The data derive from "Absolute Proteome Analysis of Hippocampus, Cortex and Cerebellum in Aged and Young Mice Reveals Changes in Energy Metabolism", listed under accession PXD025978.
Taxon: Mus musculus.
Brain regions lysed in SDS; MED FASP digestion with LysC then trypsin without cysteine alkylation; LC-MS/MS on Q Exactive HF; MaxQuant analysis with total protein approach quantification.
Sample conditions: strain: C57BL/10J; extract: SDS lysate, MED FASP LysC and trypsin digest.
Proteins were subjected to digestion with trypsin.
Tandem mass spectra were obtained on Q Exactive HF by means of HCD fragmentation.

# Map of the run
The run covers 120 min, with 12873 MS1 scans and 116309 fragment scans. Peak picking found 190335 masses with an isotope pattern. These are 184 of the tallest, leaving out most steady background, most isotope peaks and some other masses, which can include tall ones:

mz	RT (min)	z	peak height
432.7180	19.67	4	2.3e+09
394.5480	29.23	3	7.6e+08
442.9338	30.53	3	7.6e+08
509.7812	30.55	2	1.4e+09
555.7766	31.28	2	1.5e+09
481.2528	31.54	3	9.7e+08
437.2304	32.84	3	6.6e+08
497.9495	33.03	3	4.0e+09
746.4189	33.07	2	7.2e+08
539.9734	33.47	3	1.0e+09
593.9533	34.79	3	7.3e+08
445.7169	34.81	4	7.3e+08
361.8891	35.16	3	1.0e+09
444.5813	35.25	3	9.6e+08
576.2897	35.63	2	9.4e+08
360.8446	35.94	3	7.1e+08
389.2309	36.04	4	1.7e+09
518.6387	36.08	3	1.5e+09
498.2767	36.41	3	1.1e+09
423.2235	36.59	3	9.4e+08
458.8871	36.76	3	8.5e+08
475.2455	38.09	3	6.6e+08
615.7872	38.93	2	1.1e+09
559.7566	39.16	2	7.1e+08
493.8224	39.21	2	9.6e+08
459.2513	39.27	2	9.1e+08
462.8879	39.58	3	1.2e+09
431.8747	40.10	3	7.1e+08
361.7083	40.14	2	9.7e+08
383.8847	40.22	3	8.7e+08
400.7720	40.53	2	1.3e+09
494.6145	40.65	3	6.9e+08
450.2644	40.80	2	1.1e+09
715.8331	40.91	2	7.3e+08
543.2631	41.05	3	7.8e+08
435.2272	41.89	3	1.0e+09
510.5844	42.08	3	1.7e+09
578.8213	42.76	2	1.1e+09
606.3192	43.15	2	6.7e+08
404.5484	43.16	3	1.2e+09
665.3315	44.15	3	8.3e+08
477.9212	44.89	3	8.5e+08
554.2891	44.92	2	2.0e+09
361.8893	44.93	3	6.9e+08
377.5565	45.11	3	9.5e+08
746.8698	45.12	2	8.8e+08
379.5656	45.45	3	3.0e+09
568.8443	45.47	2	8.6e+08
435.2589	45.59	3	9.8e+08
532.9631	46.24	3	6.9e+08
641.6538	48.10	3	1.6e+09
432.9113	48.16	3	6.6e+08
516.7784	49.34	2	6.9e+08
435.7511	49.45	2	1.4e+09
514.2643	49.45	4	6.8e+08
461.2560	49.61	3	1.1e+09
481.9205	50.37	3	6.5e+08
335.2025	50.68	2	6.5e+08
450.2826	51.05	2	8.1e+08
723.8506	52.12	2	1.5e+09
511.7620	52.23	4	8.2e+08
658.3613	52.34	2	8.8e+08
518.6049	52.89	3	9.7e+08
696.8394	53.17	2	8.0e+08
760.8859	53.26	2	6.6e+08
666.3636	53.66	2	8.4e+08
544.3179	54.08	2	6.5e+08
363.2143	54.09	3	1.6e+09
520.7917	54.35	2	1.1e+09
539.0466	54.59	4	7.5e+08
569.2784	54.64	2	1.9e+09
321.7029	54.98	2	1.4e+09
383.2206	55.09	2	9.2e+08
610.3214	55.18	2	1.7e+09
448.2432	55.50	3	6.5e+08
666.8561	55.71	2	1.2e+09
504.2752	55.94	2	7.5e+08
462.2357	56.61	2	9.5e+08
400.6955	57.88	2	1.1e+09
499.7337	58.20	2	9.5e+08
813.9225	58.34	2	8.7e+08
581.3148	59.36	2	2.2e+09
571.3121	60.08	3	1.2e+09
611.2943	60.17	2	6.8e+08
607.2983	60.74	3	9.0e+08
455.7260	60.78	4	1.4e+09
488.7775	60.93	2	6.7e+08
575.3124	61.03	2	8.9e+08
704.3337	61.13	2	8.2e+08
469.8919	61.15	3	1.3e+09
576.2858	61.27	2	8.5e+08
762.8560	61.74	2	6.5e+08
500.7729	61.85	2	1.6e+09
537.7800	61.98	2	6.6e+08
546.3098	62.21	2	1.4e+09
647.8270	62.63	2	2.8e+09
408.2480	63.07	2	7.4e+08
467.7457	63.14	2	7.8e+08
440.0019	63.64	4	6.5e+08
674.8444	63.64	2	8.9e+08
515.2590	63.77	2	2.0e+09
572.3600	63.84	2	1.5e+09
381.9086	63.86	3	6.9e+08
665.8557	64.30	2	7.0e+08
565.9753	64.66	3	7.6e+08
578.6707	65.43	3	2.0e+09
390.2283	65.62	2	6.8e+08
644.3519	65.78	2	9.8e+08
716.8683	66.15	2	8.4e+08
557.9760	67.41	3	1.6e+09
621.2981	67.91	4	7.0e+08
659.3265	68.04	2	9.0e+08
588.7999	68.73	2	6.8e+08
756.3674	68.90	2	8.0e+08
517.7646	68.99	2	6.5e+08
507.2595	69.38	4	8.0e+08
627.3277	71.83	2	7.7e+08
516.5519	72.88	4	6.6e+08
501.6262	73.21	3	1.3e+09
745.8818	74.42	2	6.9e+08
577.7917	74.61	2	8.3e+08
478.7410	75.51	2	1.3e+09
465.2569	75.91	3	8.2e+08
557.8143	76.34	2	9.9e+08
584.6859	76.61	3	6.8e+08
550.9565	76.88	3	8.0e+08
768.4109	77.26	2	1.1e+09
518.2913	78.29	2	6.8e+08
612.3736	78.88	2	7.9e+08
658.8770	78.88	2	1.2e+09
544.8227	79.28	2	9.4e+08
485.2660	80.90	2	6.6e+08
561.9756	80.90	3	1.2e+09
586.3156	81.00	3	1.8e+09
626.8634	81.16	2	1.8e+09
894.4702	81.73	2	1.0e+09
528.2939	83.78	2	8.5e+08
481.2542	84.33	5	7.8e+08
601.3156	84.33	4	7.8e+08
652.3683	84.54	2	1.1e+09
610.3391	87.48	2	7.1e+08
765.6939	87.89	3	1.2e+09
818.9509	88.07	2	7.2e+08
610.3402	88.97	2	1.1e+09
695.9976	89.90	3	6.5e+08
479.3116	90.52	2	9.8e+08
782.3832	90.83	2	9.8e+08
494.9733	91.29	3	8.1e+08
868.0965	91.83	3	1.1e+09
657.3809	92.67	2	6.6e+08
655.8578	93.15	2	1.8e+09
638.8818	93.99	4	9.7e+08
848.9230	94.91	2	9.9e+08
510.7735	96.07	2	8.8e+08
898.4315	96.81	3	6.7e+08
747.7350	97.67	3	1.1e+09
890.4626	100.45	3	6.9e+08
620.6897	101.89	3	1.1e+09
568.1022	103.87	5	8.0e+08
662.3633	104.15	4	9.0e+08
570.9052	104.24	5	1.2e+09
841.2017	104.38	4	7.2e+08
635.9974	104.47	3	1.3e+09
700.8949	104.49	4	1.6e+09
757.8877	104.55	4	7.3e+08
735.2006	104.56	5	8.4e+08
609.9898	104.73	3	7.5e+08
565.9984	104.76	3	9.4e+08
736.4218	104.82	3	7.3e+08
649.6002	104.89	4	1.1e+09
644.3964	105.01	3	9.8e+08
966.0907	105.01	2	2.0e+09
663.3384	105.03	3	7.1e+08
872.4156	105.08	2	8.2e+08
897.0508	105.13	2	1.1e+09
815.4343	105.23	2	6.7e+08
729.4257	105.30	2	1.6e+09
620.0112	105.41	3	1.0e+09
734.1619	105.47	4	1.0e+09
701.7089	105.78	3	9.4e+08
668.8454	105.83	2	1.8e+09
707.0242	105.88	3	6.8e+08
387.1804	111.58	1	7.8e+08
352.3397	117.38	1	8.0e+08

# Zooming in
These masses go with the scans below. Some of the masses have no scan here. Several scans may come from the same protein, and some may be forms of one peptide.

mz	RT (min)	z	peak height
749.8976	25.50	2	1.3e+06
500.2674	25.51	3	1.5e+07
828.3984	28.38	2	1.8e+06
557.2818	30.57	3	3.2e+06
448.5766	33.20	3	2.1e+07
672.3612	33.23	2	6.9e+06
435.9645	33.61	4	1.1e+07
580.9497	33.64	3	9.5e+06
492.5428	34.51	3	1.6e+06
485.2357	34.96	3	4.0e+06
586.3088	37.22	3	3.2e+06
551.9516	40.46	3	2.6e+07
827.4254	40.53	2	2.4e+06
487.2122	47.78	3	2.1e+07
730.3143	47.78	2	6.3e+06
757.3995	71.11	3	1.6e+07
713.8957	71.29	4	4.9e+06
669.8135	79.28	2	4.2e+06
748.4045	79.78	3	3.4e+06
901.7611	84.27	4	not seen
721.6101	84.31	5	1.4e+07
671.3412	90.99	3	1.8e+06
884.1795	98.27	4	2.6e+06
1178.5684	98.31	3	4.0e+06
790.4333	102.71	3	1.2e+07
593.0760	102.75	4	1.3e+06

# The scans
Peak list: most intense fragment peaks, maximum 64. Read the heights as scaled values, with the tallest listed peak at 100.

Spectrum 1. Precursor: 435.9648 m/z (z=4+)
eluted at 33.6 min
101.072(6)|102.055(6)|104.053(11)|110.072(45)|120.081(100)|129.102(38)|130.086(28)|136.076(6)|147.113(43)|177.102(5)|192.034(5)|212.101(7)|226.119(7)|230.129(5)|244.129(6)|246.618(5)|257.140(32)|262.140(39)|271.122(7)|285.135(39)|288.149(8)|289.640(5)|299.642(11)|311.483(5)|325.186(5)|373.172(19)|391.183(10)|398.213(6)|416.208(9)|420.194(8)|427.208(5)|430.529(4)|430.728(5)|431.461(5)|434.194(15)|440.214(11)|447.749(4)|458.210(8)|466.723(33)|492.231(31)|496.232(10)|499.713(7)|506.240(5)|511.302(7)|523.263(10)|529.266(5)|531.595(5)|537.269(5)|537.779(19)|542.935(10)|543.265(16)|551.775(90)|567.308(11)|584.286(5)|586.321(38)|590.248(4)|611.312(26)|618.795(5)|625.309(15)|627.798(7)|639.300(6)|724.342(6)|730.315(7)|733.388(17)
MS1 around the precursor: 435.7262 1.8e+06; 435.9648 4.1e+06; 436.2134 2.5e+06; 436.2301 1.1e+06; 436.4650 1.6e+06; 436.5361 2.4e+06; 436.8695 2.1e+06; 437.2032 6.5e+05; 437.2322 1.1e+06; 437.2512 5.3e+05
Likeliest peptide: MRQASSRDLGFTEDK
Probability: 99%
Source protein: Protein bassoon (Bsn, O88737)
Labelled peaks: imm F = 120.081; b10 2+ = 551.775; y1 = 147.113; y2 = 262.140; y1-H2O = 129.102; b8 2+ = 466.723; y4 = 492.231; y1-NH3 = 130.086; y3-H2O = 373.172; b10-NH3 2+ = 543.265; b11 2+ = 625.309; imm M = 104.053; y3 = 391.183; b9 2+ = 523.263; b3 = 416.208; b8-NH3 2+ = 458.210; b2 = 288.149; b2-NH3 = 271.122; y11 2+ = 627.798; imm E = 102.055; b4 2+ = 244.129; imm Q = 101.072; y5 = 639.300; y11-H2O 2+ = 618.795; y10 2+ = 584.286; y14 3+ = 537.269; y4 2+ = 246.618; b8 3+ = 311.483; prec-H2O 4+ = 431.461
Further peaks fit a co-eluting peptide: HFPNIDK, charge 2, m/z 435.73; its peaks: b2 = 285.135; b4 = 496.232; y5 = 586.321; b6 = 724.342; y6 = 733.388

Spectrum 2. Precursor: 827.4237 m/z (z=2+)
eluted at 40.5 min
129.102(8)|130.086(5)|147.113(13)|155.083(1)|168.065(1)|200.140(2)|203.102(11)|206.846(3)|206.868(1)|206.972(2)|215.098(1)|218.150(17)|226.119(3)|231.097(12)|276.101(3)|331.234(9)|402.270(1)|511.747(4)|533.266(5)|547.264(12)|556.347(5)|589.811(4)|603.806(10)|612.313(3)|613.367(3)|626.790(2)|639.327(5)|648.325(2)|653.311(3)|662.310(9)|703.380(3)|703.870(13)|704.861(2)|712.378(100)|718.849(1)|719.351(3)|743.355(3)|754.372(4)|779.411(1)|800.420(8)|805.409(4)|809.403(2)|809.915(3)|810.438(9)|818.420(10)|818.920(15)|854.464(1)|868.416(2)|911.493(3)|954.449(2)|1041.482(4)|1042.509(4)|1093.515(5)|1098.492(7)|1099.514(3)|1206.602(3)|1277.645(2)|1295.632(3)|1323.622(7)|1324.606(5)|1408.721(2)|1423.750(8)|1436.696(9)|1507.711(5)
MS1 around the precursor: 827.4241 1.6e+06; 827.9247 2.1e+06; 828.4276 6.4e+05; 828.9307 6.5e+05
Likeliest peptide: TEPGARMGPGSGPGALAK
Probability: 99%
Source protein: Protein bassoon (Bsn, O88737)
Labelled peaks: y16 2+ = 712.378; y2 = 218.150; prec-NH3 2+ = 818.920; y1 = 147.113; y16-NH3 2+ = 703.870; b2 = 231.097; a2 = 203.102; prec-H2O 2+ = 818.420; b16 = 1436.696; b15 2+ = 662.310; y3 = 331.234; y16 = 1423.750; y1-H2O = 129.102; b12 = 1098.492; b15 = 1323.622; b17 = 1507.711; y6 = 556.347; y1-NH3 = 130.086; b11 = 1041.482; b17 2+ = 754.372; b7 = 743.355; y11 = 911.493; b15-H2O 2+ = 653.311; PGA internal = 226.119; y7 = 613.367; y16-H2O 2+ = 703.380; b6 = 612.313; b14 2+ = 626.790; y2-H2O = 200.140; b10 = 954.449; PG internal = 155.083; y10 = 854.464; b16 2+ = 718.849; y4 = 402.270

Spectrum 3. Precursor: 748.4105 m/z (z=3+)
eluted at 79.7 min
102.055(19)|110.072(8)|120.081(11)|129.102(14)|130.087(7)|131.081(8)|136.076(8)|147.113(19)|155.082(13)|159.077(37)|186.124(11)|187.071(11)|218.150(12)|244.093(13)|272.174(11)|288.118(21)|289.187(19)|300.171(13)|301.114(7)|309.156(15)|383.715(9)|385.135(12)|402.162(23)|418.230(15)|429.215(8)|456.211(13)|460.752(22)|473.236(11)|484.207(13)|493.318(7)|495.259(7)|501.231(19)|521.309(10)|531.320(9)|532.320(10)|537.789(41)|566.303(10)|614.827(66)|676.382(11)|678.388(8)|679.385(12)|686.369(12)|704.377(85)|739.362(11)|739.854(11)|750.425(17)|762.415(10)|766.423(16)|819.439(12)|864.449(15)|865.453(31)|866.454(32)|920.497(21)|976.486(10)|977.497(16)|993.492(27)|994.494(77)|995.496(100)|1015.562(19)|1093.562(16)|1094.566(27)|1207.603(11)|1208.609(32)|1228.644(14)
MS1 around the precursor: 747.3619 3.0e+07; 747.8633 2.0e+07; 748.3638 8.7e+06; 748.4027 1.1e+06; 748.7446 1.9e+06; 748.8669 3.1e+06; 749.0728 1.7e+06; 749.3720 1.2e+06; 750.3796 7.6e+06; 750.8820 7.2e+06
Likeliest peptide: AAGPPTPGLGPVPGPGPGPGPGSVPR
Probability: 90%
Source protein: Protein bassoon (Bsn, O88737)
Labelled peaks: y16-NH3 2+ = 704.377; y14 2+ = 614.827; y12 2+ = 537.789; y10 2+ = 460.752; y10 = 920.497; b12 = 1015.562; y8 = 766.423; PGPG internal = 309.156; y14 = 1228.644; b10 = 819.439; y3 2+ = 186.124; y2 = 272.174; y13 2+ = 566.303; PGLGPV internal = 521.309; b9 = 762.415; y8 2+ = 383.715; b6 = 495.259

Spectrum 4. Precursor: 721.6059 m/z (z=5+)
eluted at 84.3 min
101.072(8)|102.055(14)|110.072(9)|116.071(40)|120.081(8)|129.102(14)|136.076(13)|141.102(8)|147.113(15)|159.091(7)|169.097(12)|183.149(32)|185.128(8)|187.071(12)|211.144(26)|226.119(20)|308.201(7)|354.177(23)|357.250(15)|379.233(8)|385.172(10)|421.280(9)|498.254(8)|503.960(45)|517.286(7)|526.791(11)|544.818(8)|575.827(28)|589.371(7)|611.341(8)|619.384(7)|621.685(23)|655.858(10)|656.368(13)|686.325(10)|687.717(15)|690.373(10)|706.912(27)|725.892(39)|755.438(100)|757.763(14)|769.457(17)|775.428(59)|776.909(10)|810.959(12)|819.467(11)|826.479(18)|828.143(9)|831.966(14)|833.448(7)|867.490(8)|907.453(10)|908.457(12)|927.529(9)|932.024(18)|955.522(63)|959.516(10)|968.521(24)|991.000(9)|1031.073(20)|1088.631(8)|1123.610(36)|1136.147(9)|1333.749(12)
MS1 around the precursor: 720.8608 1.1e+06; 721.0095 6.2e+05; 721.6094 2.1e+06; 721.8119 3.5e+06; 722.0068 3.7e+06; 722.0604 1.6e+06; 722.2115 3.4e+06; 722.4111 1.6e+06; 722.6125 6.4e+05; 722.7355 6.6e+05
Likeliest peptide: RLLEGSLGEPAPLPLPTPQQPPAGVPHRAAGAAPLK
Probability: 90%
Source protein: Protein bassoon (Bsn, O88737)
Labelled peaks: y16 2+ = 755.438; b9 = 955.522; y16 3+ = 503.960; b11 = 1123.610; PL-CO internal = 183.149; y15 2+ = 706.912; PL internal = 211.144; PQQ internal = 354.177; y19 3+ = 621.685; PQ internal = 226.119; y21 2+ = 1031.073; y19 2+ = 932.024; b8 = 826.479; b7 = 769.457; y21 3+ = 687.717; y1 = 147.113; y3 = 357.250; y1-H2O = 129.102; y23 3+ = 757.763; imm E = 102.055; b6 = 656.368; PA internal = 169.097; EG internal = 187.071; b13 = 1333.749; y17-NH3 2+ = 810.959; b10 2+ = 526.791; y17 2+ = 819.467; y23 2+ = 1136.147; a9 = 927.529; PLPL internal = 421.280; imm H = 110.072; y11 = 1088.631; imm Q = 101.072; PAPL internal = 379.233; y11 2+ = 544.818; PA-CO internal = 141.102; PAPLPL internal = 589.371; PLPLPT internal = 619.384

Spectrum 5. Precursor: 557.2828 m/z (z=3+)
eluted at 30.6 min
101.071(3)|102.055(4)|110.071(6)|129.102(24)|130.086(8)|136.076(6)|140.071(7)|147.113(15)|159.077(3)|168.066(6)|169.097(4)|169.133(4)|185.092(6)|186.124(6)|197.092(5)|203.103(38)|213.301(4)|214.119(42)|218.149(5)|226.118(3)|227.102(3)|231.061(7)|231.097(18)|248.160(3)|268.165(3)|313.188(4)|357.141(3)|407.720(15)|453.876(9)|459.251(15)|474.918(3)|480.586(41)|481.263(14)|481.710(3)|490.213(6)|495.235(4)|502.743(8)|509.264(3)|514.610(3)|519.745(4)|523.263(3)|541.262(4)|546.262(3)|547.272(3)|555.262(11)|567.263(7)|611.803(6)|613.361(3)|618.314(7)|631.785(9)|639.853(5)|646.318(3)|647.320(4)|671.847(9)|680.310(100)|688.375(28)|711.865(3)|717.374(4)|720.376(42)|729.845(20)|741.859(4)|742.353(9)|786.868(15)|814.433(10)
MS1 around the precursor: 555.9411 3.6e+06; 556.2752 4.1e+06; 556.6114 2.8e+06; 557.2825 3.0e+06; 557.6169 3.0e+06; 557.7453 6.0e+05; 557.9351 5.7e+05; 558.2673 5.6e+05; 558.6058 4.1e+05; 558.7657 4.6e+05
Relative to scan 2, this peptide measures about 15.99 Da heavier. Recurring here: scan 2's b2, y1, y2 and y7. Shifted by that mass, divided by the ion's charge: that scan's y16 2+ to 720.376.
Likeliest peptide: TEPGARM(+15.99)GPGSGPGALAK
Probability: 90%
Source protein: Protein bassoon (Bsn, O88737)
Labelled peaks: y16 2+ = 720.376; y16 3+ = 480.586; a2 = 203.103; y16-CH4SO 2+ = 688.375; y1-H2O = 129.102; b2 = 231.097; y1 = 147.113; y15 2+ = 671.847; y1-NH3 = 130.086; y2 = 218.149; GALA internal = 313.188; imm E = 102.055; y16-NH3 2+ = 711.865; y7 = 613.361; PGA internal = 226.118

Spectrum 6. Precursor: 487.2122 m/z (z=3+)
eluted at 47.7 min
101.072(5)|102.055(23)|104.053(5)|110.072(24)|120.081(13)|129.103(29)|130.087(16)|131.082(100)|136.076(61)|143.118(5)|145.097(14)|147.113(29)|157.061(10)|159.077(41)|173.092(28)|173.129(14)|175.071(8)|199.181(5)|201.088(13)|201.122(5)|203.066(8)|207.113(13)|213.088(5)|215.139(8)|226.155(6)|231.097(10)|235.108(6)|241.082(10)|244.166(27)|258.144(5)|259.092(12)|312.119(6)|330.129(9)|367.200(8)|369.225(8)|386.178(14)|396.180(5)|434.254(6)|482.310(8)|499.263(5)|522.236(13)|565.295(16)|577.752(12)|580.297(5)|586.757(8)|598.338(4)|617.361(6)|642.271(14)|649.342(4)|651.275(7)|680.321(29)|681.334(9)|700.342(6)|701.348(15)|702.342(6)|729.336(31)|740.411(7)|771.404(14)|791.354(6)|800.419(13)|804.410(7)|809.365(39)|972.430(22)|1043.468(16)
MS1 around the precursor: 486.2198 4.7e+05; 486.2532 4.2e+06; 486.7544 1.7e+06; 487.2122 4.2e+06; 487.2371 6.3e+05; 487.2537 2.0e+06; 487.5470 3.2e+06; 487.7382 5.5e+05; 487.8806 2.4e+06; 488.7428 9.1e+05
Likeliest peptide: SAEEAYEDMMRK
Probability: 99%
Source protein: Protein bassoon (Bsn, O88737)
Labelled peaks: a2 = 131.082; imm Y = 136.076; b2 = 159.077; y6 = 809.365; y1-H2O = 129.103; y5 = 680.321; y1 = 147.113; AE-CO internal = 173.092; imm E = 102.055; y7 = 972.430; y4 = 565.295; y1-NH3 = 130.087; y8 = 1043.468; y10-H2O 2+ = 642.271; AE internal = 201.088; AY-CO internal = 207.113; y8 2+ = 522.236; EE internal = 259.092; y9-H2O 2+ = 577.752; EE-CO internal = 231.097; EE-H2O internal = 241.082; AEE internal = 330.129; y9 2+ = 586.757; AEE-H2O internal = 312.119; y6-H2O = 791.354; y3 = 434.254; AY internal = 235.108; imm M = 104.053; y6-H2O 2+ = 396.180

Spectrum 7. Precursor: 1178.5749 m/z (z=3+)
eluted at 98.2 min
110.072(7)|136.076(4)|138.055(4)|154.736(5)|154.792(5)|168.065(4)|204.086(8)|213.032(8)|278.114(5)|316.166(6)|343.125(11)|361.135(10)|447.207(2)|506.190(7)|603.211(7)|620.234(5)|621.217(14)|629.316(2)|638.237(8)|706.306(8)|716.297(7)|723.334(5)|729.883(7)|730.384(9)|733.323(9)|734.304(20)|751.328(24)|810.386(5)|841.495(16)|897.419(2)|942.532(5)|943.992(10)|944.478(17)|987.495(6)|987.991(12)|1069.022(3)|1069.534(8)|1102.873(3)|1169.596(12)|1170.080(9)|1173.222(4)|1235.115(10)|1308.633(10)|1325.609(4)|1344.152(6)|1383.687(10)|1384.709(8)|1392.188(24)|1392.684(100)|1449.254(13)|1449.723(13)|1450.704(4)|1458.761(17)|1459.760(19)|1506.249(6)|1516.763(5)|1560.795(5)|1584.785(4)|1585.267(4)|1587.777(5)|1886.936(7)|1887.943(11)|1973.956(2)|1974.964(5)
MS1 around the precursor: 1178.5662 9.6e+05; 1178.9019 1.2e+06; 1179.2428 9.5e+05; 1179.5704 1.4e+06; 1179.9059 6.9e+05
Likeliest peptide: SGSEYNLPAFMSLYSPTETPSGSSTTPSSGRPLK
Probability: 90%
Source protein: Protein bassoon (Bsn, O88737)
Labelled peaks: b7 = 751.328; y27 2+ = 1392.188; b7-NH3 = 734.304; y15 iso1 = 1459.760; y15 = 1458.761; y8 = 841.495; b6-NH3 = 621.217; y20 2+ iso1 = 987.991; b4-H2O = 343.125; y19 iso1 = 1887.943; y19 2+ = 943.992; b4 = 361.135; y27-NH3 2+ = 1383.687; b7-H2O = 733.323; y15 2+ iso1 = 730.384; b6 = 638.237; b5-H2O = 506.190; y15 2+ = 729.883; y19 = 1886.936; PAF internal = 316.166; y20 2+ = 987.495; a7 = 723.334; y20 iso1 = 1974.964; b6-H2O = 620.234; y9 = 942.532; imm Y = 136.076; y21 2+ = 1069.022; PAFM internal = 447.207; y13-NH3 2+ = 629.316; y20 = 1973.956

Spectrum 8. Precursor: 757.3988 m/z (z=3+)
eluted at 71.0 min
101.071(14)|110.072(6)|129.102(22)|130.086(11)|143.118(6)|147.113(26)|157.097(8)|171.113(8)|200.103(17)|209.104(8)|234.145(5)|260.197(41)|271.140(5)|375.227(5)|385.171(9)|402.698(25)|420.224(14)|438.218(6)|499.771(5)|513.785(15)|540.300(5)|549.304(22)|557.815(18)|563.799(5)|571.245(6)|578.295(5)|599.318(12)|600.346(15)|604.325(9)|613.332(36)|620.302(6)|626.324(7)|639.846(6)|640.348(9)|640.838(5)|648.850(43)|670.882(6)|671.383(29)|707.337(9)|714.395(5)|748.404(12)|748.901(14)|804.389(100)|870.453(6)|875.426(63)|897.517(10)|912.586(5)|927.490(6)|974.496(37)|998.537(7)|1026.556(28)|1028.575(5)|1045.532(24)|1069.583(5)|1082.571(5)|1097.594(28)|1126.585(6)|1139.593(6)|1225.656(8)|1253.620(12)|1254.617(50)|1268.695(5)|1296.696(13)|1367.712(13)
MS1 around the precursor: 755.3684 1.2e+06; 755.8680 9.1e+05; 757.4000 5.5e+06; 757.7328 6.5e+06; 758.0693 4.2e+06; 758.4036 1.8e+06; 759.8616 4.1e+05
Likeliest peptide: VGSSLRPSLEAQAVAPSAEWSK
Probability: 99%
Source protein: Protein bassoon (Bsn, O88737)
Labelled peaks: y7 = 804.389; y8 = 875.426; b13 2+ = 648.850; y9 = 974.496; b12 2+ = 613.332; b10 = 1026.556; b11 = 1097.594; y1 = 147.113; y7 2+ = 402.698; y10 = 1045.532; b11 2+ = 549.304; a2 = 129.102; AQ internal = 200.103; b10 2+ = 513.785; b6 = 600.346; imm Q = 101.071; y3 = 420.224; b13 = 1296.696; y1-NH3 = 130.086; b9 = 897.517; y6 = 707.337; b13-H2O 2+ iso1 = 640.348; PSAE internal = 385.171; b12-H2O 2+ = 604.325; b12 = 1225.656; b2 = 157.097; AV internal = 171.113; y8 2+ = 438.218; AV-CO internal = 143.118; b13-H2O 2+ = 639.846; y5 = 620.302; AQA internal = 271.140; b11-H2O 2+ = 540.300; y11-H2O 2+ = 578.295; a13 = 1268.695; y2 = 234.145

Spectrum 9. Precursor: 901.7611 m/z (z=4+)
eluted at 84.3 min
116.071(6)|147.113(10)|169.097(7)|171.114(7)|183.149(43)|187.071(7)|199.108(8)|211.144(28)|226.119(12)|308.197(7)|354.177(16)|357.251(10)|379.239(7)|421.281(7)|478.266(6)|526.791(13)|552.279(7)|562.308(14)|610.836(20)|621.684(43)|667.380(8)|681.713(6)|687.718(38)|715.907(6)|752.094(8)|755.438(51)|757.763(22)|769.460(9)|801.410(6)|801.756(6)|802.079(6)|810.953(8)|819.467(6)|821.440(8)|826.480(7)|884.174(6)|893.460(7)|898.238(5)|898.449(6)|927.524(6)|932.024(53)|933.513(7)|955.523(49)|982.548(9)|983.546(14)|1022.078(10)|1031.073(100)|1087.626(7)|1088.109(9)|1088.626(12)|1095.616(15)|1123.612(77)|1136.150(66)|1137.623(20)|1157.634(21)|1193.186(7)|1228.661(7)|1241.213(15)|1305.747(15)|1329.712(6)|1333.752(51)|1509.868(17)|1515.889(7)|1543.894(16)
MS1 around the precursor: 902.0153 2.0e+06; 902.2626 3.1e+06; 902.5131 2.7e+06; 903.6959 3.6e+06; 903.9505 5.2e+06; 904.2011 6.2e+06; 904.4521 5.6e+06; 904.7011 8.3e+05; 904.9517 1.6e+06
The same neutral mass as scan 4, at another charge and at about the same time. Shared peaks include that scan's y16 2+, y17 2+, y19 2+, y19 3+, y21 2+, y21 3+, y23 2+ and y23 3+.
Likeliest peptide: RLLEGSLGEPAPLPLPTPQQPPAGVPHRAAGAAPLK
Probability: 90%
Source protein: Protein bassoon (Bsn, O88737)
Labelled peaks: y21 2+ = 1031.073; b11 = 1123.612; y23 2+ = 1136.150; y19 2+ = 932.024; y16 2+ = 755.438; b13 = 1333.752; b9 = 955.523; PL-CO internal = 183.149; y19 3+ = 621.684; y21 3+ = 687.718; PL internal = 211.144; y23 3+ = 757.763; b12 2+ = 610.836; y16 = 1509.868; PQQ internal = 354.177; b15 = 1543.894; a11 = 1095.616; y25 2+ = 1241.213; b11 2+ = 562.308; b10 2+ = 526.791; y11 = 1088.626; PQ internal = 226.119; y3 = 357.251; y1 = 147.113; y21-H2O 2+ = 1022.078; b7 = 769.460; y20 2+ = 982.548; y17-NH3 2+ = 810.953; PT internal = 199.108; b13 2+ = 667.380; PLPL internal = 421.281; b8 = 826.480; PTPQQ internal = 552.279; LG internal = 171.114; EG internal = 187.071; PA internal = 169.097; PLP internal = 308.197; a15 = 1515.889; y22 2+ = 1087.626; b9 2+ = 478.266; a9 = 927.524; y17 2+ = 819.467; b14 2+ = 715.907

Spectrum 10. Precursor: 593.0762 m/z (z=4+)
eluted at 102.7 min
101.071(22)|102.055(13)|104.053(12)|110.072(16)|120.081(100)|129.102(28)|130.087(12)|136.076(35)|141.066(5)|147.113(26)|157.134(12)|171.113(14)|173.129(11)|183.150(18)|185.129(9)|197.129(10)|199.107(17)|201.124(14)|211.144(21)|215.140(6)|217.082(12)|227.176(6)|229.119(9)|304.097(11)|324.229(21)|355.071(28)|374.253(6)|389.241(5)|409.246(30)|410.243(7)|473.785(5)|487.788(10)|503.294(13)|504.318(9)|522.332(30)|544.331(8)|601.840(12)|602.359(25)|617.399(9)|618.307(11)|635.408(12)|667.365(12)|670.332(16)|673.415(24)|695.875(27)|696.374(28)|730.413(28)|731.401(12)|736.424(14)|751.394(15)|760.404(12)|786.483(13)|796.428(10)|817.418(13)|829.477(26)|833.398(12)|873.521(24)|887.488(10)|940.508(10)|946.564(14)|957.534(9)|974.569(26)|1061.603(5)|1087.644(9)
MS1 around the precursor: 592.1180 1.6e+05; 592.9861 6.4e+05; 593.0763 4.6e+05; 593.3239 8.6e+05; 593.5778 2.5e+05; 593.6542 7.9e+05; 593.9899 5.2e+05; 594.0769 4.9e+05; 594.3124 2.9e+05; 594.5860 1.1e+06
Likeliest peptide: PTPIILTDQGMDLTSLAVEARK
Probability: 99%
Source protein: Protein bassoon (Bsn, O88737)
Labelled peaks: b5 = 522.332; b4 = 409.246; y13 2+ iso1 = 696.374; y1-H2O = 129.102; y13 2+ = 695.875; y9 = 974.569; y1 = 147.113; y5 = 602.359; y8 = 873.521; imm Q = 101.071; PII internal = 324.229; b2 = 199.107; y14-NH3 2+ = 751.394; a2 = 171.113; y4 = 503.294; y15 2+ = 817.418; y7 = 786.483; imm E = 102.055; imm M = 104.053; y1-NH3 = 130.087; b6 = 635.408; y12 2+ = 667.365; y11 2+ = 601.840; GMD internal = 304.097; y9 2+ = 487.788; y10 = 1087.644; b5-H2O = 504.318; b6-H2O = 617.399; y9-NH3 = 957.534; y10 2+ = 544.331; y3 = 374.253

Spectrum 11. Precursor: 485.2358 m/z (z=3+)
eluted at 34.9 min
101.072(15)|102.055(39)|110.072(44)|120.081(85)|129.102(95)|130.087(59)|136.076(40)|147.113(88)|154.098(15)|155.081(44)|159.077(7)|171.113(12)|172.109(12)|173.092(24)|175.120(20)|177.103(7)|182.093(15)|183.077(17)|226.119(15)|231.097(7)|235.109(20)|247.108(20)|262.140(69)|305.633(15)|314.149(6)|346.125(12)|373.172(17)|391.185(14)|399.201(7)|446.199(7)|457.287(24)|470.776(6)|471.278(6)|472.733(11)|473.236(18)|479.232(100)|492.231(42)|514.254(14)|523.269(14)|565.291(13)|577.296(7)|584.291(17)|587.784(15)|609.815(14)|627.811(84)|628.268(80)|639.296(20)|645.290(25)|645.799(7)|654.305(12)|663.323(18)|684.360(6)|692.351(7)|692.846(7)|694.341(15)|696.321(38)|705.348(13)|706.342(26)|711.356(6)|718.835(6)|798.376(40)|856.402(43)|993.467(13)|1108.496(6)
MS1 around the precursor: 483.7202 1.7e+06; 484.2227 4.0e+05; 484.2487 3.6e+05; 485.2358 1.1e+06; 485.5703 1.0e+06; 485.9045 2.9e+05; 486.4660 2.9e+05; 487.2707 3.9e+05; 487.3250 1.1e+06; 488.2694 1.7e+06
Compared with scan 1, the neutral mass is about 287.14 Da lighter. The peaks in common include scan 1's y1, y2, y3, y4, y5, y10 2+ and y11 2+.
Likeliest peptide: QASSRDLGFTEDK
Probability: 99%
Source protein: Protein bassoon (Bsn, O88737)
Labelled peaks: prec-H2O 3+ = 479.232; y1-H2O = 129.102; y1 = 147.113; imm F = 120.081; y11 2+ = 627.811; b6-NH3 = 628.268; y2 = 262.140; y1-NH3 = 130.087; y4 = 492.231; b8-NH3 = 798.376; imm E = 102.055; y6 = 696.321; b6 = 645.290; y5 = 639.296; y12 2+ = 663.323; b2-NH3 = 183.077; y10 2+ = 584.291; y3-H2O = 373.172; b11-H2O 2+ = 587.784; a1 = 101.072; b2-H2O = 182.093; y3 = 391.185; LG internal = 171.113; b12 2+ = 654.305; TED internal = 346.125; a2 = 172.109; b9-H2O 2+ = 472.733; AS internal = 159.077; TE internal = 231.097; SSRD internal = 446.199; b8-H2O 2+ = 399.201; b6-H2O 2+ = 314.149

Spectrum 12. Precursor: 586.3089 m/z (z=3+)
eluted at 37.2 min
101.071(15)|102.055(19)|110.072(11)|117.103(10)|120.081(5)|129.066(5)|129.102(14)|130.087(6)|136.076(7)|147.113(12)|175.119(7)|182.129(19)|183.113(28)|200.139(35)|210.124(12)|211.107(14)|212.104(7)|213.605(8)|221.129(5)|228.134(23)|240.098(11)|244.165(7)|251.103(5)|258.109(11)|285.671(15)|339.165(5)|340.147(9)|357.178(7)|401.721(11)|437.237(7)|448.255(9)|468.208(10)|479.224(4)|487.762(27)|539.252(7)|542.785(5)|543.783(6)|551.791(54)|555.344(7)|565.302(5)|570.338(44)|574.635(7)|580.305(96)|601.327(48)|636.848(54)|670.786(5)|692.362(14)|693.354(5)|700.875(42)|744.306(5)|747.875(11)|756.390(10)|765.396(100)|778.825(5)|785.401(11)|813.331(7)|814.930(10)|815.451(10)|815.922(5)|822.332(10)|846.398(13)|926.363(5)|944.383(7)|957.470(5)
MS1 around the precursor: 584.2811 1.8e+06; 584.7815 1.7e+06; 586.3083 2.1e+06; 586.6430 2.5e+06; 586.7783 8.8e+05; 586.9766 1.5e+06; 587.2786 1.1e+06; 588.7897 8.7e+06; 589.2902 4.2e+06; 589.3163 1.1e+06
Likeliest peptide: QVEQAVQTAPYRGGPR
Probability: 99%
Source protein: Protein bassoon (Bsn, O88737)
Labelled peaks: y14 2+ = 765.396; prec-H2O 3+ = 580.305; y12 2+ = 636.848; y10 2+ = 551.791; y11 2+ = 601.327; y13 2+ = 700.875; a2 = 200.139; y9 2+ = 487.762; b2 = 228.134; imm E = 102.055; a1 = 101.071; b2-NH3 = 211.107; y13-NH3 2+ = 692.362; b2-H2O = 210.124; EQ internal = 258.109; EQ-H2O internal = 240.098; y7 2+ = 401.721; y7-NH3 = 785.401; y14-H2O 2+ = 756.390; y15 2+ = 814.930; b4-NH3 = 468.208; b3-NH3 = 340.147; imm Y = 136.076; b5-NH3 = 539.252; b3 = 357.178; y1 = 175.119; y8 2+ = 437.237; GGP internal = 212.104; y10-H2O 2+ = 542.785; b3-H2O = 339.165

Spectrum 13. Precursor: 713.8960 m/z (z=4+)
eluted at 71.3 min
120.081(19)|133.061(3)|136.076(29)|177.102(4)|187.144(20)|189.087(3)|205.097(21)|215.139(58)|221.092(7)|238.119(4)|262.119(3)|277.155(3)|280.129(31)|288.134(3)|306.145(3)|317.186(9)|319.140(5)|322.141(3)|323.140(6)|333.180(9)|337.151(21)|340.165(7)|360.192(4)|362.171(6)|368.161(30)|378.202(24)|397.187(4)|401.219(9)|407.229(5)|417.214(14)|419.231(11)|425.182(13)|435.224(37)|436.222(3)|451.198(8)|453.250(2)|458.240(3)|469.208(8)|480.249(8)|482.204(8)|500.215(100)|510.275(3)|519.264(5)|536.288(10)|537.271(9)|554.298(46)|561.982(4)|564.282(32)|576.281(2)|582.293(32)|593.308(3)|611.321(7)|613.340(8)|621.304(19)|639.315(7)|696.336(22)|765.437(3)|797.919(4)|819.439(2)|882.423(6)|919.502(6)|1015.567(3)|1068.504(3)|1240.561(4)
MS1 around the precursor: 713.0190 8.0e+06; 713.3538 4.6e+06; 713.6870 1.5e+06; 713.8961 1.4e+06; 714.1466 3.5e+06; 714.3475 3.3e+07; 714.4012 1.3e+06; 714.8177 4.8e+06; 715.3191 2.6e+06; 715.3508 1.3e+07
Relative to scan 3, this peptide measures about 609.35 Da heavier. Recurring here: scan 3's b10 and b12. Shifted by that mass, divided by the ion's charge: scan 3's y10 2+ to 765.437 (y15 2+ here), y14 2+ to 919.502 (y19 2+ here).
Likeliest peptide: AAGPPTPGLGPVPGPGPGPGPGSVPRRLDPK
Probability: 60%
Next best: none of these (confidence 40%)
Source protein: Protein bassoon (Bsn, O88737), if the peptide is right
Labelled peaks: y19 3+ = 613.340; y19 2+ = 919.502; y17 3+ = 561.982; y15 2+ = 765.437; b12 = 1015.567; b10 = 819.439

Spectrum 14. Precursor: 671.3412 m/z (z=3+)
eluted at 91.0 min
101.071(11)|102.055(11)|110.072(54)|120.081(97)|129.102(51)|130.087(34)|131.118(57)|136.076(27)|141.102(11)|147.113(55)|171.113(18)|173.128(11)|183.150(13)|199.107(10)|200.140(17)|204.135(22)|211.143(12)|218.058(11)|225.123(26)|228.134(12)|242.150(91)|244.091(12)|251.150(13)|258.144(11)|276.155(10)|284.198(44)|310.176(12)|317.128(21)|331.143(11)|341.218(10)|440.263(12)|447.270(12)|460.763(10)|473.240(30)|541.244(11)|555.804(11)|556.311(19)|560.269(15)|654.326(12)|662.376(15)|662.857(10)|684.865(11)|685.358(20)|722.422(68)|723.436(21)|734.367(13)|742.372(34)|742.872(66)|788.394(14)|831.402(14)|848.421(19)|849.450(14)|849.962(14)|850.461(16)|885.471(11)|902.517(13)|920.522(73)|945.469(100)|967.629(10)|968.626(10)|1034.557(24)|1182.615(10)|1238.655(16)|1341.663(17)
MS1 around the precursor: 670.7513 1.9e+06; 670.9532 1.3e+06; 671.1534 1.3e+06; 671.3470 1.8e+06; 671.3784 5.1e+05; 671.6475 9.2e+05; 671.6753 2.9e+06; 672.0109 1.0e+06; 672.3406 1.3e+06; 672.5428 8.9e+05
Likeliest peptide: LQVCNLCGFNPTPHLVEK
Probability: 99%
Source protein: Protein bassoon (Bsn, O88737)
Labelled peaks: imm F = 120.081; b2 = 242.150; y8 = 920.522; y6 = 722.422; y1 = 147.113; imm H = 110.072; y1-H2O = 129.102; y1-NH3 = 130.087; b2-NH3 = 225.123; y9 = 1034.557; VCN internal = 317.128; PT-CO internal = 171.113; y12 = 1341.663; QV-CO internal = 200.140; y11 = 1238.655; y8-H2O = 902.517; HL internal = 251.150; PHLV internal = 447.270; QV internal = 228.134; b6-NH3 = 654.326; imm Q = 101.071; imm E = 102.055; b5-NH3 = 541.244; QVC internal = 331.143; y2-H2O = 258.144; CN internal = 218.058; y8 2+ = 460.763; PT internal = 199.107; y2 = 276.155; b3 = 341.218

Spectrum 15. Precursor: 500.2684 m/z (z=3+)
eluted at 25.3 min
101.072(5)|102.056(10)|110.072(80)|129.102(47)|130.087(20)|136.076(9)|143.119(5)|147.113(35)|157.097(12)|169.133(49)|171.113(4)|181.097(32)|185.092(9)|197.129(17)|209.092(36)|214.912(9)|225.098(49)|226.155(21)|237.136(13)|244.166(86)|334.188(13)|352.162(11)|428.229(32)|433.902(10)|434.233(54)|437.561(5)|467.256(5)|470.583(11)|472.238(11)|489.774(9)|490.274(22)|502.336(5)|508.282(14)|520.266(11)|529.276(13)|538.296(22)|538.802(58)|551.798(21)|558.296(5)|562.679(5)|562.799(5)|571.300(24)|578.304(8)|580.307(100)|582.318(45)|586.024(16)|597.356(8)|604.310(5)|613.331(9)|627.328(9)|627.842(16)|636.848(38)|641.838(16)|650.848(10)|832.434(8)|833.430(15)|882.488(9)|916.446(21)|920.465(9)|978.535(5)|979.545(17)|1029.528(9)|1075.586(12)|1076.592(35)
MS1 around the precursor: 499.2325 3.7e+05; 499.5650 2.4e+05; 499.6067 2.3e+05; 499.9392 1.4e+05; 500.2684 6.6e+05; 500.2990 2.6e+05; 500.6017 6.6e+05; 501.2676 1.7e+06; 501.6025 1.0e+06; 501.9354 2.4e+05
Likeliest peptide: EPLGSQRTTSPTPK
Probability: 99%
Source protein: Protein bassoon (Bsn, O88737)
Labelled peaks: y11 2+ = 580.307; y2 = 244.166; y1-H2O = 129.102; y12 2+ = 636.848; b2-H2O = 209.092; y1 = 147.113; y11-H2O 2+ = 571.300; y10 2+ = 551.798; y2-H2O = 226.155; y1-NH3 = 130.087; y12-H2O 2+ = 627.842; y9 2+ = 508.282; b10-H2O 2+ = 520.266; a1 = 102.056; imm Q = 101.072

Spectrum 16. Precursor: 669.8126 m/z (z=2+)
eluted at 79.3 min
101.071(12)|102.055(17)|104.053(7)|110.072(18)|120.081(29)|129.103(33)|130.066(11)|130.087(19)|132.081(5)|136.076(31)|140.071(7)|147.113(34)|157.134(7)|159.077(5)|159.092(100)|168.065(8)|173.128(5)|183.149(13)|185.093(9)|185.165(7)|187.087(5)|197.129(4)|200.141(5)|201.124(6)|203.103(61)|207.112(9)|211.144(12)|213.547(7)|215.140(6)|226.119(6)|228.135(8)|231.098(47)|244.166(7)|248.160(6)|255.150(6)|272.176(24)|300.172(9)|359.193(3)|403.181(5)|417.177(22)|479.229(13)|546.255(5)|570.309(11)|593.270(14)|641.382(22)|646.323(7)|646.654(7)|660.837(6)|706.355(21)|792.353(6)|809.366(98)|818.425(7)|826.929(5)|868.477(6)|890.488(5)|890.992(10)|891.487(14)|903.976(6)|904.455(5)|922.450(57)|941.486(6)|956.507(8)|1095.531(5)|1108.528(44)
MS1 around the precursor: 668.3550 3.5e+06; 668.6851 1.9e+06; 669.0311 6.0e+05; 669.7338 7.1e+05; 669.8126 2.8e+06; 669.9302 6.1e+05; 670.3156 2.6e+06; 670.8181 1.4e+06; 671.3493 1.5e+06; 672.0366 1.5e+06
Likeliest peptide: TEWLCLNCQTK
Probability: 99%
Source protein: Protein bassoon (Bsn, O88737)
Labelled peaks: imm W = 159.092; y7 = 809.366; a2 = 203.103; y8 = 922.450; b2 = 231.098; y9 = 1108.528; y1 = 147.113; y1-H2O = 129.103; WL-CO internal = 272.176; b3 = 417.177; y6 = 706.355; y1-NH3 = 130.087; imm E = 102.055; y5 = 593.270; y4 = 479.229; imm Q = 101.071; WL internal = 300.172; LN internal = 228.135; y2 = 248.160; y9-NH3 2+ = 546.255; LN-CO internal = 200.141; WLC internal = 403.181; y3-NH3 = 359.193

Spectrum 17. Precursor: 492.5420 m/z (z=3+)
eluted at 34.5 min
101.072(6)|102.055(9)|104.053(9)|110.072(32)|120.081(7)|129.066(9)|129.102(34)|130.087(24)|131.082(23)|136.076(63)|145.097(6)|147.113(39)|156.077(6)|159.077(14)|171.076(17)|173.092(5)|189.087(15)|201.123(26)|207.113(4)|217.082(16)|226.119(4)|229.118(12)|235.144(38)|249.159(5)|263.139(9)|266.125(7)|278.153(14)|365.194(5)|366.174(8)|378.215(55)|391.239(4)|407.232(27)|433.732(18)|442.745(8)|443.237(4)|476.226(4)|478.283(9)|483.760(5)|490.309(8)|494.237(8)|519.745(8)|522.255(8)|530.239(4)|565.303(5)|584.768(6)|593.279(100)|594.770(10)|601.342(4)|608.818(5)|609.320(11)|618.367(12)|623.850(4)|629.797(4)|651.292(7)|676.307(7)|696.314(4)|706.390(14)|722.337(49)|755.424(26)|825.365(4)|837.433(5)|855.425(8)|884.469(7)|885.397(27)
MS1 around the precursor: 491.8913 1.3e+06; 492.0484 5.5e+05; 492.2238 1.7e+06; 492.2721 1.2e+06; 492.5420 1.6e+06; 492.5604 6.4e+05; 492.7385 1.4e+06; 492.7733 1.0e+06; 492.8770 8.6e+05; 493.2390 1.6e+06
Relative to scan 6, the neutral mass is about 15.99 Da heavier. Recurring here: that scan's b2 and y1. Shifted by that mass, divided by the ion's charge: scan 6's y5 to 696.314, y6 to 825.365, y8 2+ to 530.239.
Likeliest peptide: SAEEAYEDM(+15.99)MRK
Probability: 65%
Next best: SAEEAYEDMM(+15.99)RK (confidence 25%)
The doubt is over which residue is modified.
Source protein: Protein bassoon (Bsn, O88737)
Labelled peaks for the first candidate: imm Y = 136.076; y1 = 147.113; y1-H2O = 129.102; y1-NH3 = 130.087; a2 = 131.082; b2 = 159.077; imm M = 104.053; imm E = 102.055; y6 = 825.365; y8 2+ = 530.239; y5 = 696.314

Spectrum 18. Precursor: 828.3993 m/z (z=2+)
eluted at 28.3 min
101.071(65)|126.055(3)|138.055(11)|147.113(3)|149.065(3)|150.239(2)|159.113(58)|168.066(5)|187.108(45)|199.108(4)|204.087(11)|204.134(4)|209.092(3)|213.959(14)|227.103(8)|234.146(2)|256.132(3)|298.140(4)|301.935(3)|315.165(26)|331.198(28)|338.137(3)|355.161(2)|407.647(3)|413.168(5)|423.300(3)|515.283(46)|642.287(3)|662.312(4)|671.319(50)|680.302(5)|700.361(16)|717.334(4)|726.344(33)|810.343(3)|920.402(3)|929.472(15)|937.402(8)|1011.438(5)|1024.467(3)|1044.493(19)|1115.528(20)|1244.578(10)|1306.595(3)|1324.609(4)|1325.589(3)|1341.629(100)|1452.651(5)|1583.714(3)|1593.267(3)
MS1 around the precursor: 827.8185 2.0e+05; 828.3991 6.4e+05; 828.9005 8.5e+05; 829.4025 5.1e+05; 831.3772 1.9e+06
Likeliest peptide: SVQPEADTQGQPSPSK
Probability: 99%
Source protein: Protein bassoon (Bsn, O88737)
Labelled peaks: y13 = 1341.629; imm Q = 101.071; a2 = 159.113; y13 2+ = 671.319; y5 = 515.283; b2 = 187.108; y14-H2O 2+ = 726.344; y3 = 331.198; b3 = 315.165; y11 = 1115.528; y10 = 1044.493; y7 = 700.361; y9 = 929.472; y12 = 1244.578; PE internal = 227.103; y14-NH3 = 1452.651; PEAD internal = 413.168; PE-CO internal = 199.108; b3-NH3 = 298.140; y13-NH3 = 1324.609; y13-H2O 2+ = 662.312; PE-H2O internal = 209.092; b13 = 1325.589; y1 = 147.113; QPE internal = 355.161; y2 = 234.146

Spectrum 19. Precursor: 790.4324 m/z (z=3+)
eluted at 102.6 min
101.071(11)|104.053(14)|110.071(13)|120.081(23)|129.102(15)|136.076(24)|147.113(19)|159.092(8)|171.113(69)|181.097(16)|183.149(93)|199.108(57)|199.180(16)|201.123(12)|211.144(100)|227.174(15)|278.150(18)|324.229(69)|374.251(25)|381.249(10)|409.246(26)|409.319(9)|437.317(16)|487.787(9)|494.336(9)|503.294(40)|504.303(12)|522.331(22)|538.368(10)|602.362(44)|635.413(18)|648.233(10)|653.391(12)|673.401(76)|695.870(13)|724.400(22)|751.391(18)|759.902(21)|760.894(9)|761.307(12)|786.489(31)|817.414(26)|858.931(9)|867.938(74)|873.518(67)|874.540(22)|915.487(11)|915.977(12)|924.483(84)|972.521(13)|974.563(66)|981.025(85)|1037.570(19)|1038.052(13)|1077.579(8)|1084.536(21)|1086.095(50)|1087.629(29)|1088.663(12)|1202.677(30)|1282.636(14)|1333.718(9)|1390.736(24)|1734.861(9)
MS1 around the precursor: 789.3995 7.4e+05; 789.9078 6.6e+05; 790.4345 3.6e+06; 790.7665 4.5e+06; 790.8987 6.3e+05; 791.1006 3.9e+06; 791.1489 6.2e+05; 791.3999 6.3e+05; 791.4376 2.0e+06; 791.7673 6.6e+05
The same neutral mass as scan 10, at another charge and at about the same time. Recurring here: scan 10's y4, y5, y7, y8, y9, y9 2+, y13 2+ and y15 2+.
Likeliest peptide: PTPIILTDQGMDLTSLAVEARK
Probability: 99%
Source protein: Protein bassoon (Bsn, O88737)
Labelled peaks: PI internal = 211.144; PI-CO internal = 183.149; y18 2+ = 981.025; y17 2+ = 924.483; y6 = 673.401; y16 2+ = 867.938; a2 = 171.113; PII internal = 324.229; y8 = 873.518; y9 = 974.563; b2 = 199.108; y20 2+ = 1086.095; y5 = 602.362; y4 = 503.294; y7 = 786.489; y11 = 1202.677; b4 = 409.246; y15 2+ = 817.414; y3 = 374.251; y13 = 1390.736; y20 3+ = 724.400; b5 = 522.331; y14 2+ = 759.902; y1 = 147.113; y19 2+ = 1037.570; y14-NH3 2+ = 751.391; b3-H2O = 278.150; b6 = 635.413; b2-H2O = 181.097; II-CO internal = 199.180; II internal = 227.174; y1-H2O = 129.102; b12 = 1282.636; imm M = 104.053; y13 2+ = 695.870; PIILTD internal = 653.391; y17-NH3 2+ = 915.977; SL internal = 201.123; imm Q = 101.071; a4 = 381.249; y9 2+ = 487.787; y16-H2O 2+ = 858.931; a5 = 494.336; y12 = 1333.718; y16 = 1734.861; y20-NH3 2+ = 1077.579

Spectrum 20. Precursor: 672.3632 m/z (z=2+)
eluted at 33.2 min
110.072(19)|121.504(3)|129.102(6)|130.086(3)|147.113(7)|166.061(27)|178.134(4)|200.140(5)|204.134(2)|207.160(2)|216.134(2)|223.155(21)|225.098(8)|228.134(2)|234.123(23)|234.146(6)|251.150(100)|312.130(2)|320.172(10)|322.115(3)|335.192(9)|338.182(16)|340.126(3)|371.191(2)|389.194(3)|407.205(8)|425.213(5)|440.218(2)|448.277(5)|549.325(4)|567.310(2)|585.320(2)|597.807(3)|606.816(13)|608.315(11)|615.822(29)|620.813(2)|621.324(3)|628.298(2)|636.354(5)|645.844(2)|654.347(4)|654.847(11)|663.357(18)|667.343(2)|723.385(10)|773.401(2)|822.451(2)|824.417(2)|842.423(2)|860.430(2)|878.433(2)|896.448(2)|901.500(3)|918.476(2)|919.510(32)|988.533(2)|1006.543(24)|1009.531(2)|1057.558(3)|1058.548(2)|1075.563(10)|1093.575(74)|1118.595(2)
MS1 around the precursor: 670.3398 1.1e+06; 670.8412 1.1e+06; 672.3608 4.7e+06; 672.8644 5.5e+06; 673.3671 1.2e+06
Likeliest peptide: LHSSPVSSTLTSK
Probability: 99%
Source protein: Protein bassoon (Bsn, O88737)
Labelled peaks: b2 = 251.150; y11 = 1093.575; y9 = 919.510; y12 2+ = 615.822; y10 = 1006.543; a2 = 223.155; imm H = 110.072; prec-H2O 2+ = 663.357; b3 = 338.182; y12-H2O 2+ = 606.816; b3-H2O = 320.172; y11-H2O = 1075.563; y7 = 723.385; y3 = 335.192; b4-H2O = 407.205; HS internal = 225.098; y1 = 147.113; y2 = 234.146; y1-H2O = 129.102; y4 = 448.277; b4 = 425.213; y6 = 636.354; y5 = 549.325; b8-H2O 2+ = 389.194; y1-NH3 = 130.086; y9-H2O = 901.500; y10-H2O = 988.533; HSS internal = 312.130; b9-H2O = 878.433; y8 = 822.451; y2-H2O = 216.134; b10 = 1009.531; SSPV internal = 371.191; b9 = 896.448; PVSSTL internal = 585.320

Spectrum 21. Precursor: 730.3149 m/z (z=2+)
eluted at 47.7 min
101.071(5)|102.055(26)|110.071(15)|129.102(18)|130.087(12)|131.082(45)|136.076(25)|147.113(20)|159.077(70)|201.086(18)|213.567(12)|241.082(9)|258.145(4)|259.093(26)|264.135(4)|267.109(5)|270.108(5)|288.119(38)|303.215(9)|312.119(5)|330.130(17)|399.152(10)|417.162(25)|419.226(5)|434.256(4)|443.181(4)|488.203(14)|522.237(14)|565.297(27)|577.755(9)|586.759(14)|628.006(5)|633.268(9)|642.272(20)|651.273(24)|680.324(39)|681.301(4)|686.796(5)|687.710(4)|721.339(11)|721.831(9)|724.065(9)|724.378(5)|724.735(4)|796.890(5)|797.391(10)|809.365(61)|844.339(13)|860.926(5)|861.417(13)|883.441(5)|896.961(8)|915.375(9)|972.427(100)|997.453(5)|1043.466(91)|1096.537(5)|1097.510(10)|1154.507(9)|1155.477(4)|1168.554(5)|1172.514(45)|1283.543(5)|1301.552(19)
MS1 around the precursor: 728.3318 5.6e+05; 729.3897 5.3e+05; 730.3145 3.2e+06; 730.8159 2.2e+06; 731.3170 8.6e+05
The same neutral mass as scan 6, at another charge and at about the same time. The peaks in common include scan 6's y3, y4, y5, y6, y7, y8, y8 2+ and y9 2+.
Likeliest peptide: SAEEAYEDMMRK
Probability: 99%
Source protein: Protein bassoon (Bsn, O88737)
Labelled peaks: y7 = 972.427; y8 = 1043.466; b2 = 159.077; y6 = 809.365; a2 = 131.082; y9 = 1172.514; y5 = 680.324; b3 = 288.119; y4 = 565.297; EE internal = 259.093; imm E = 102.055; b4 = 417.162; imm Y = 136.076; y1 = 147.113; y10-H2O 2+ = 642.272; y10 = 1301.552; y1-H2O = 129.102; AE internal = 201.086; AEE internal = 330.130; y8 2+ = 522.237; b5 = 488.203; y9 2+ = 586.759; y1-NH3 = 130.087; b4-H2O = 399.152; EE-H2O internal = 241.082; y9-H2O 2+ = 577.755; y2 = 303.215; y9-H2O = 1154.507; y11 2+ = 686.796; AEE-H2O internal = 312.119; b3-H2O = 270.108; y10-H2O = 1283.543; y3 = 434.256; y9-NH3 = 1155.477

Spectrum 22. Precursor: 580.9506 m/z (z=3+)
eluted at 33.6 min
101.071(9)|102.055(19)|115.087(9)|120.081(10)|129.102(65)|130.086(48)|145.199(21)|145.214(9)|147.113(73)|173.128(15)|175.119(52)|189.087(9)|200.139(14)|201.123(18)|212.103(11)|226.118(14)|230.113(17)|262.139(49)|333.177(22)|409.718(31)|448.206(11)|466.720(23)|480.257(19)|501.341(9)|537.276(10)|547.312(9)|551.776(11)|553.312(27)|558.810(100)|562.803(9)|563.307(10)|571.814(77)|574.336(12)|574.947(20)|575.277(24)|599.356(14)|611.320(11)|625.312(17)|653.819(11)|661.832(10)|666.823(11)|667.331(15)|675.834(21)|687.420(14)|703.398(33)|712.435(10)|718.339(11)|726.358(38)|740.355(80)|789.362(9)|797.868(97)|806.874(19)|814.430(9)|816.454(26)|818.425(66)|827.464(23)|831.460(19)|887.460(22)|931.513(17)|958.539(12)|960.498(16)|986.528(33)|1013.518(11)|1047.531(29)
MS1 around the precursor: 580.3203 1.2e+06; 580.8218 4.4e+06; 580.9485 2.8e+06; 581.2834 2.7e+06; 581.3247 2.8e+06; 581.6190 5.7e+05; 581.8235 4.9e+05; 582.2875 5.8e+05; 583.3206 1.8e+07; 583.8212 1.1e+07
The same neutral mass as scan 1, at another charge and at about the same time. Recurring here: scan 1's b8 2+, b10 2+, b11 2+, y1 and y2.
Likeliest peptide: MRQASSRDLGFTEDK
Probability: 90%
Source protein: Protein bassoon (Bsn, O88737)
Labelled peaks: b14 2+ = 797.868; b13 2+ = 740.355; y1 = 147.113; y1-H2O = 129.102; y2 = 262.139; y1-NH3 = 130.086; prec-NH3 3+ = 575.277; b8 2+ = 466.720; b12 2+ = 675.834; prec-H2O 3+ = 574.947; imm E = 102.055; b11 2+ = 625.312; y13-H2O 2+ = 718.339; b12-H2O 2+ = 666.823; b10 2+ = 551.776; imm F = 120.081; b14-NH3 2+ = 789.362; imm Q = 101.071

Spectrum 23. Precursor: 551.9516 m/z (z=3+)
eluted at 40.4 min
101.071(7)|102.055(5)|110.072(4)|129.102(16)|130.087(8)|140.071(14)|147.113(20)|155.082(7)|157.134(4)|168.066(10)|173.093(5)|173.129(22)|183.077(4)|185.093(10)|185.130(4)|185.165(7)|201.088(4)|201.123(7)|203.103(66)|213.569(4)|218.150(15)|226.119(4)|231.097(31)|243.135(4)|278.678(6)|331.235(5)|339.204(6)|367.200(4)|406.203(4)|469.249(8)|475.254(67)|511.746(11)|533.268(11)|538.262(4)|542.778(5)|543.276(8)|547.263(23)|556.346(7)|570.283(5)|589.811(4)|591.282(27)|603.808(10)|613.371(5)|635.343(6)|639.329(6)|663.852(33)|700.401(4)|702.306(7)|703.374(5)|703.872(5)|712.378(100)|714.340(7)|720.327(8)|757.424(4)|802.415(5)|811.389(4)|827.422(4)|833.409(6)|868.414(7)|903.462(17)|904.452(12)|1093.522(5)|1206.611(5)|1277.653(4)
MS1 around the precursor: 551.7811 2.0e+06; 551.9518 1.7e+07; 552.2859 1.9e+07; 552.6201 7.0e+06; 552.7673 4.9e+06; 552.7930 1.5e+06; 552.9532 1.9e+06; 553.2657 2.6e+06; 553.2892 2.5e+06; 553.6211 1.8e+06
Same neutral mass as scan 2, in a different charge state and at about the same time. Shared peaks include that scan's b2, y1, y2, y3, y6, y7 and y16 2+.
Likeliest peptide: TEPGARMGPGSGPGALAK
Probability: 99%
Source protein: Protein bassoon (Bsn, O88737)
Labelled peaks: y16 2+ = 712.378; y16 3+ = 475.254; a2 = 203.103; y15 2+ = 663.852; b2 = 231.097; y1 = 147.113; y1-H2O = 129.102; y2 = 218.150; y1-NH3 = 130.087; y2-NH3 = 201.123; y6 = 556.346; PG internal = 155.082; y6 2+ = 278.678; PGAL internal = 339.204; y14 2+ = 635.343; y7 = 613.371; y3 = 331.235; y16-NH3 2+ = 703.872; imm E = 102.055; y16-H2O 2+ = 703.374; PGARMG internal = 570.283; PGA internal = 226.119; y9 = 757.424; AL-CO internal = 157.134; y8 = 700.401; AL internal = 185.130; prec 2+ = 827.422
Further peaks fit a co-eluting peptide: EAALEPSMEK, charge 2, m/z 552.77; its peaks: b2 = 201.088; y5 = 591.282; y6 = 720.327; y7 = 833.409; y8 = 904.452

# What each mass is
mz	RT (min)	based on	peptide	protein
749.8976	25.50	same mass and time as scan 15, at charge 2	EPLGSQRTTSPTPK	Bsn
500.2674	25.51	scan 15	EPLGSQRTTSPTPK	Bsn
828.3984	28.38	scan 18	SVQPEADTQGQPSPSK	Bsn
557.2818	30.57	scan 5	TEPGARM(+15.99)GPGSGPGALAK	Bsn
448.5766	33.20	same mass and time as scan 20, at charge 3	LHSSPVSSTLTSK	Bsn
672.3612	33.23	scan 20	LHSSPVSSTLTSK	Bsn
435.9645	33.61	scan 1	MRQASSRDLGFTEDK	Bsn
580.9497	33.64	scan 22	MRQASSRDLGFTEDK	Bsn
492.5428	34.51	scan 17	SAEEAYEDM(+15.99)MRK (site uncertain)	Bsn
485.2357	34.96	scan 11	QASSRDLGFTEDK	Bsn
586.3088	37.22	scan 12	QVEQAVQTAPYRGGPR	Bsn
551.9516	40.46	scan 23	TEPGARMGPGSGPGALAK	Bsn
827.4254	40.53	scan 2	TEPGARMGPGSGPGALAK	Bsn
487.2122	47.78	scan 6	SAEEAYEDMMRK	Bsn
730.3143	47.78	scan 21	SAEEAYEDMMRK	Bsn
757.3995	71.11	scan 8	VGSSLRPSLEAQAVAPSAEWSK	Bsn
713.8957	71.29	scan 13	AAGPPTPGLGPVPGPGPGPGPGSVPRRLDPK (uncertain)	Bsn, if the peptide is right
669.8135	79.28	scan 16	TEWLCLNCQTK	Bsn
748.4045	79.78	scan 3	AAGPPTPGLGPVPGPGPGPGPGSVPR	Bsn
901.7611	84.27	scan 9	RLLEGSLGEPAPLPLPTPQQPPAGVPHRAAGAAPLK	Bsn
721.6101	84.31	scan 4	RLLEGSLGEPAPLPLPTPQQPPAGVPHRAAGAAPLK	Bsn
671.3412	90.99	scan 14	LQVCNLCGFNPTPHLVEK	Bsn
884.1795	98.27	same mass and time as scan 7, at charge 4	SGSEYNLPAFMSLYSPTETPSGSSTTPSSGRPLK	Bsn
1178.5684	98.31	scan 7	SGSEYNLPAFMSLYSPTETPSGSSTTPSSGRPLK	Bsn
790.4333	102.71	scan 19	PTPIILTDQGMDLTSLAVEARK	Bsn
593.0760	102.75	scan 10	PTPIILTDQGMDLTSLAVEARK	Bsn

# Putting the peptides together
- Scans 1, 2, 3, 4, 5, 6, 7, 8, 9, 10, 11, 12, 14, 15, 16, 17, 18, 19, 20, 21, 22 and 23: 15 peptides of Protein bassoon (Bsn, O88737). These scans cover residues 50-75, 81-94, 364-379, 412-429, 489-553, 740-761, 1159-1204, 1281-1295, 1367-1379, 1677-1698 and 1781-1796 of its 3942 residues. Scan 13 may belong here too.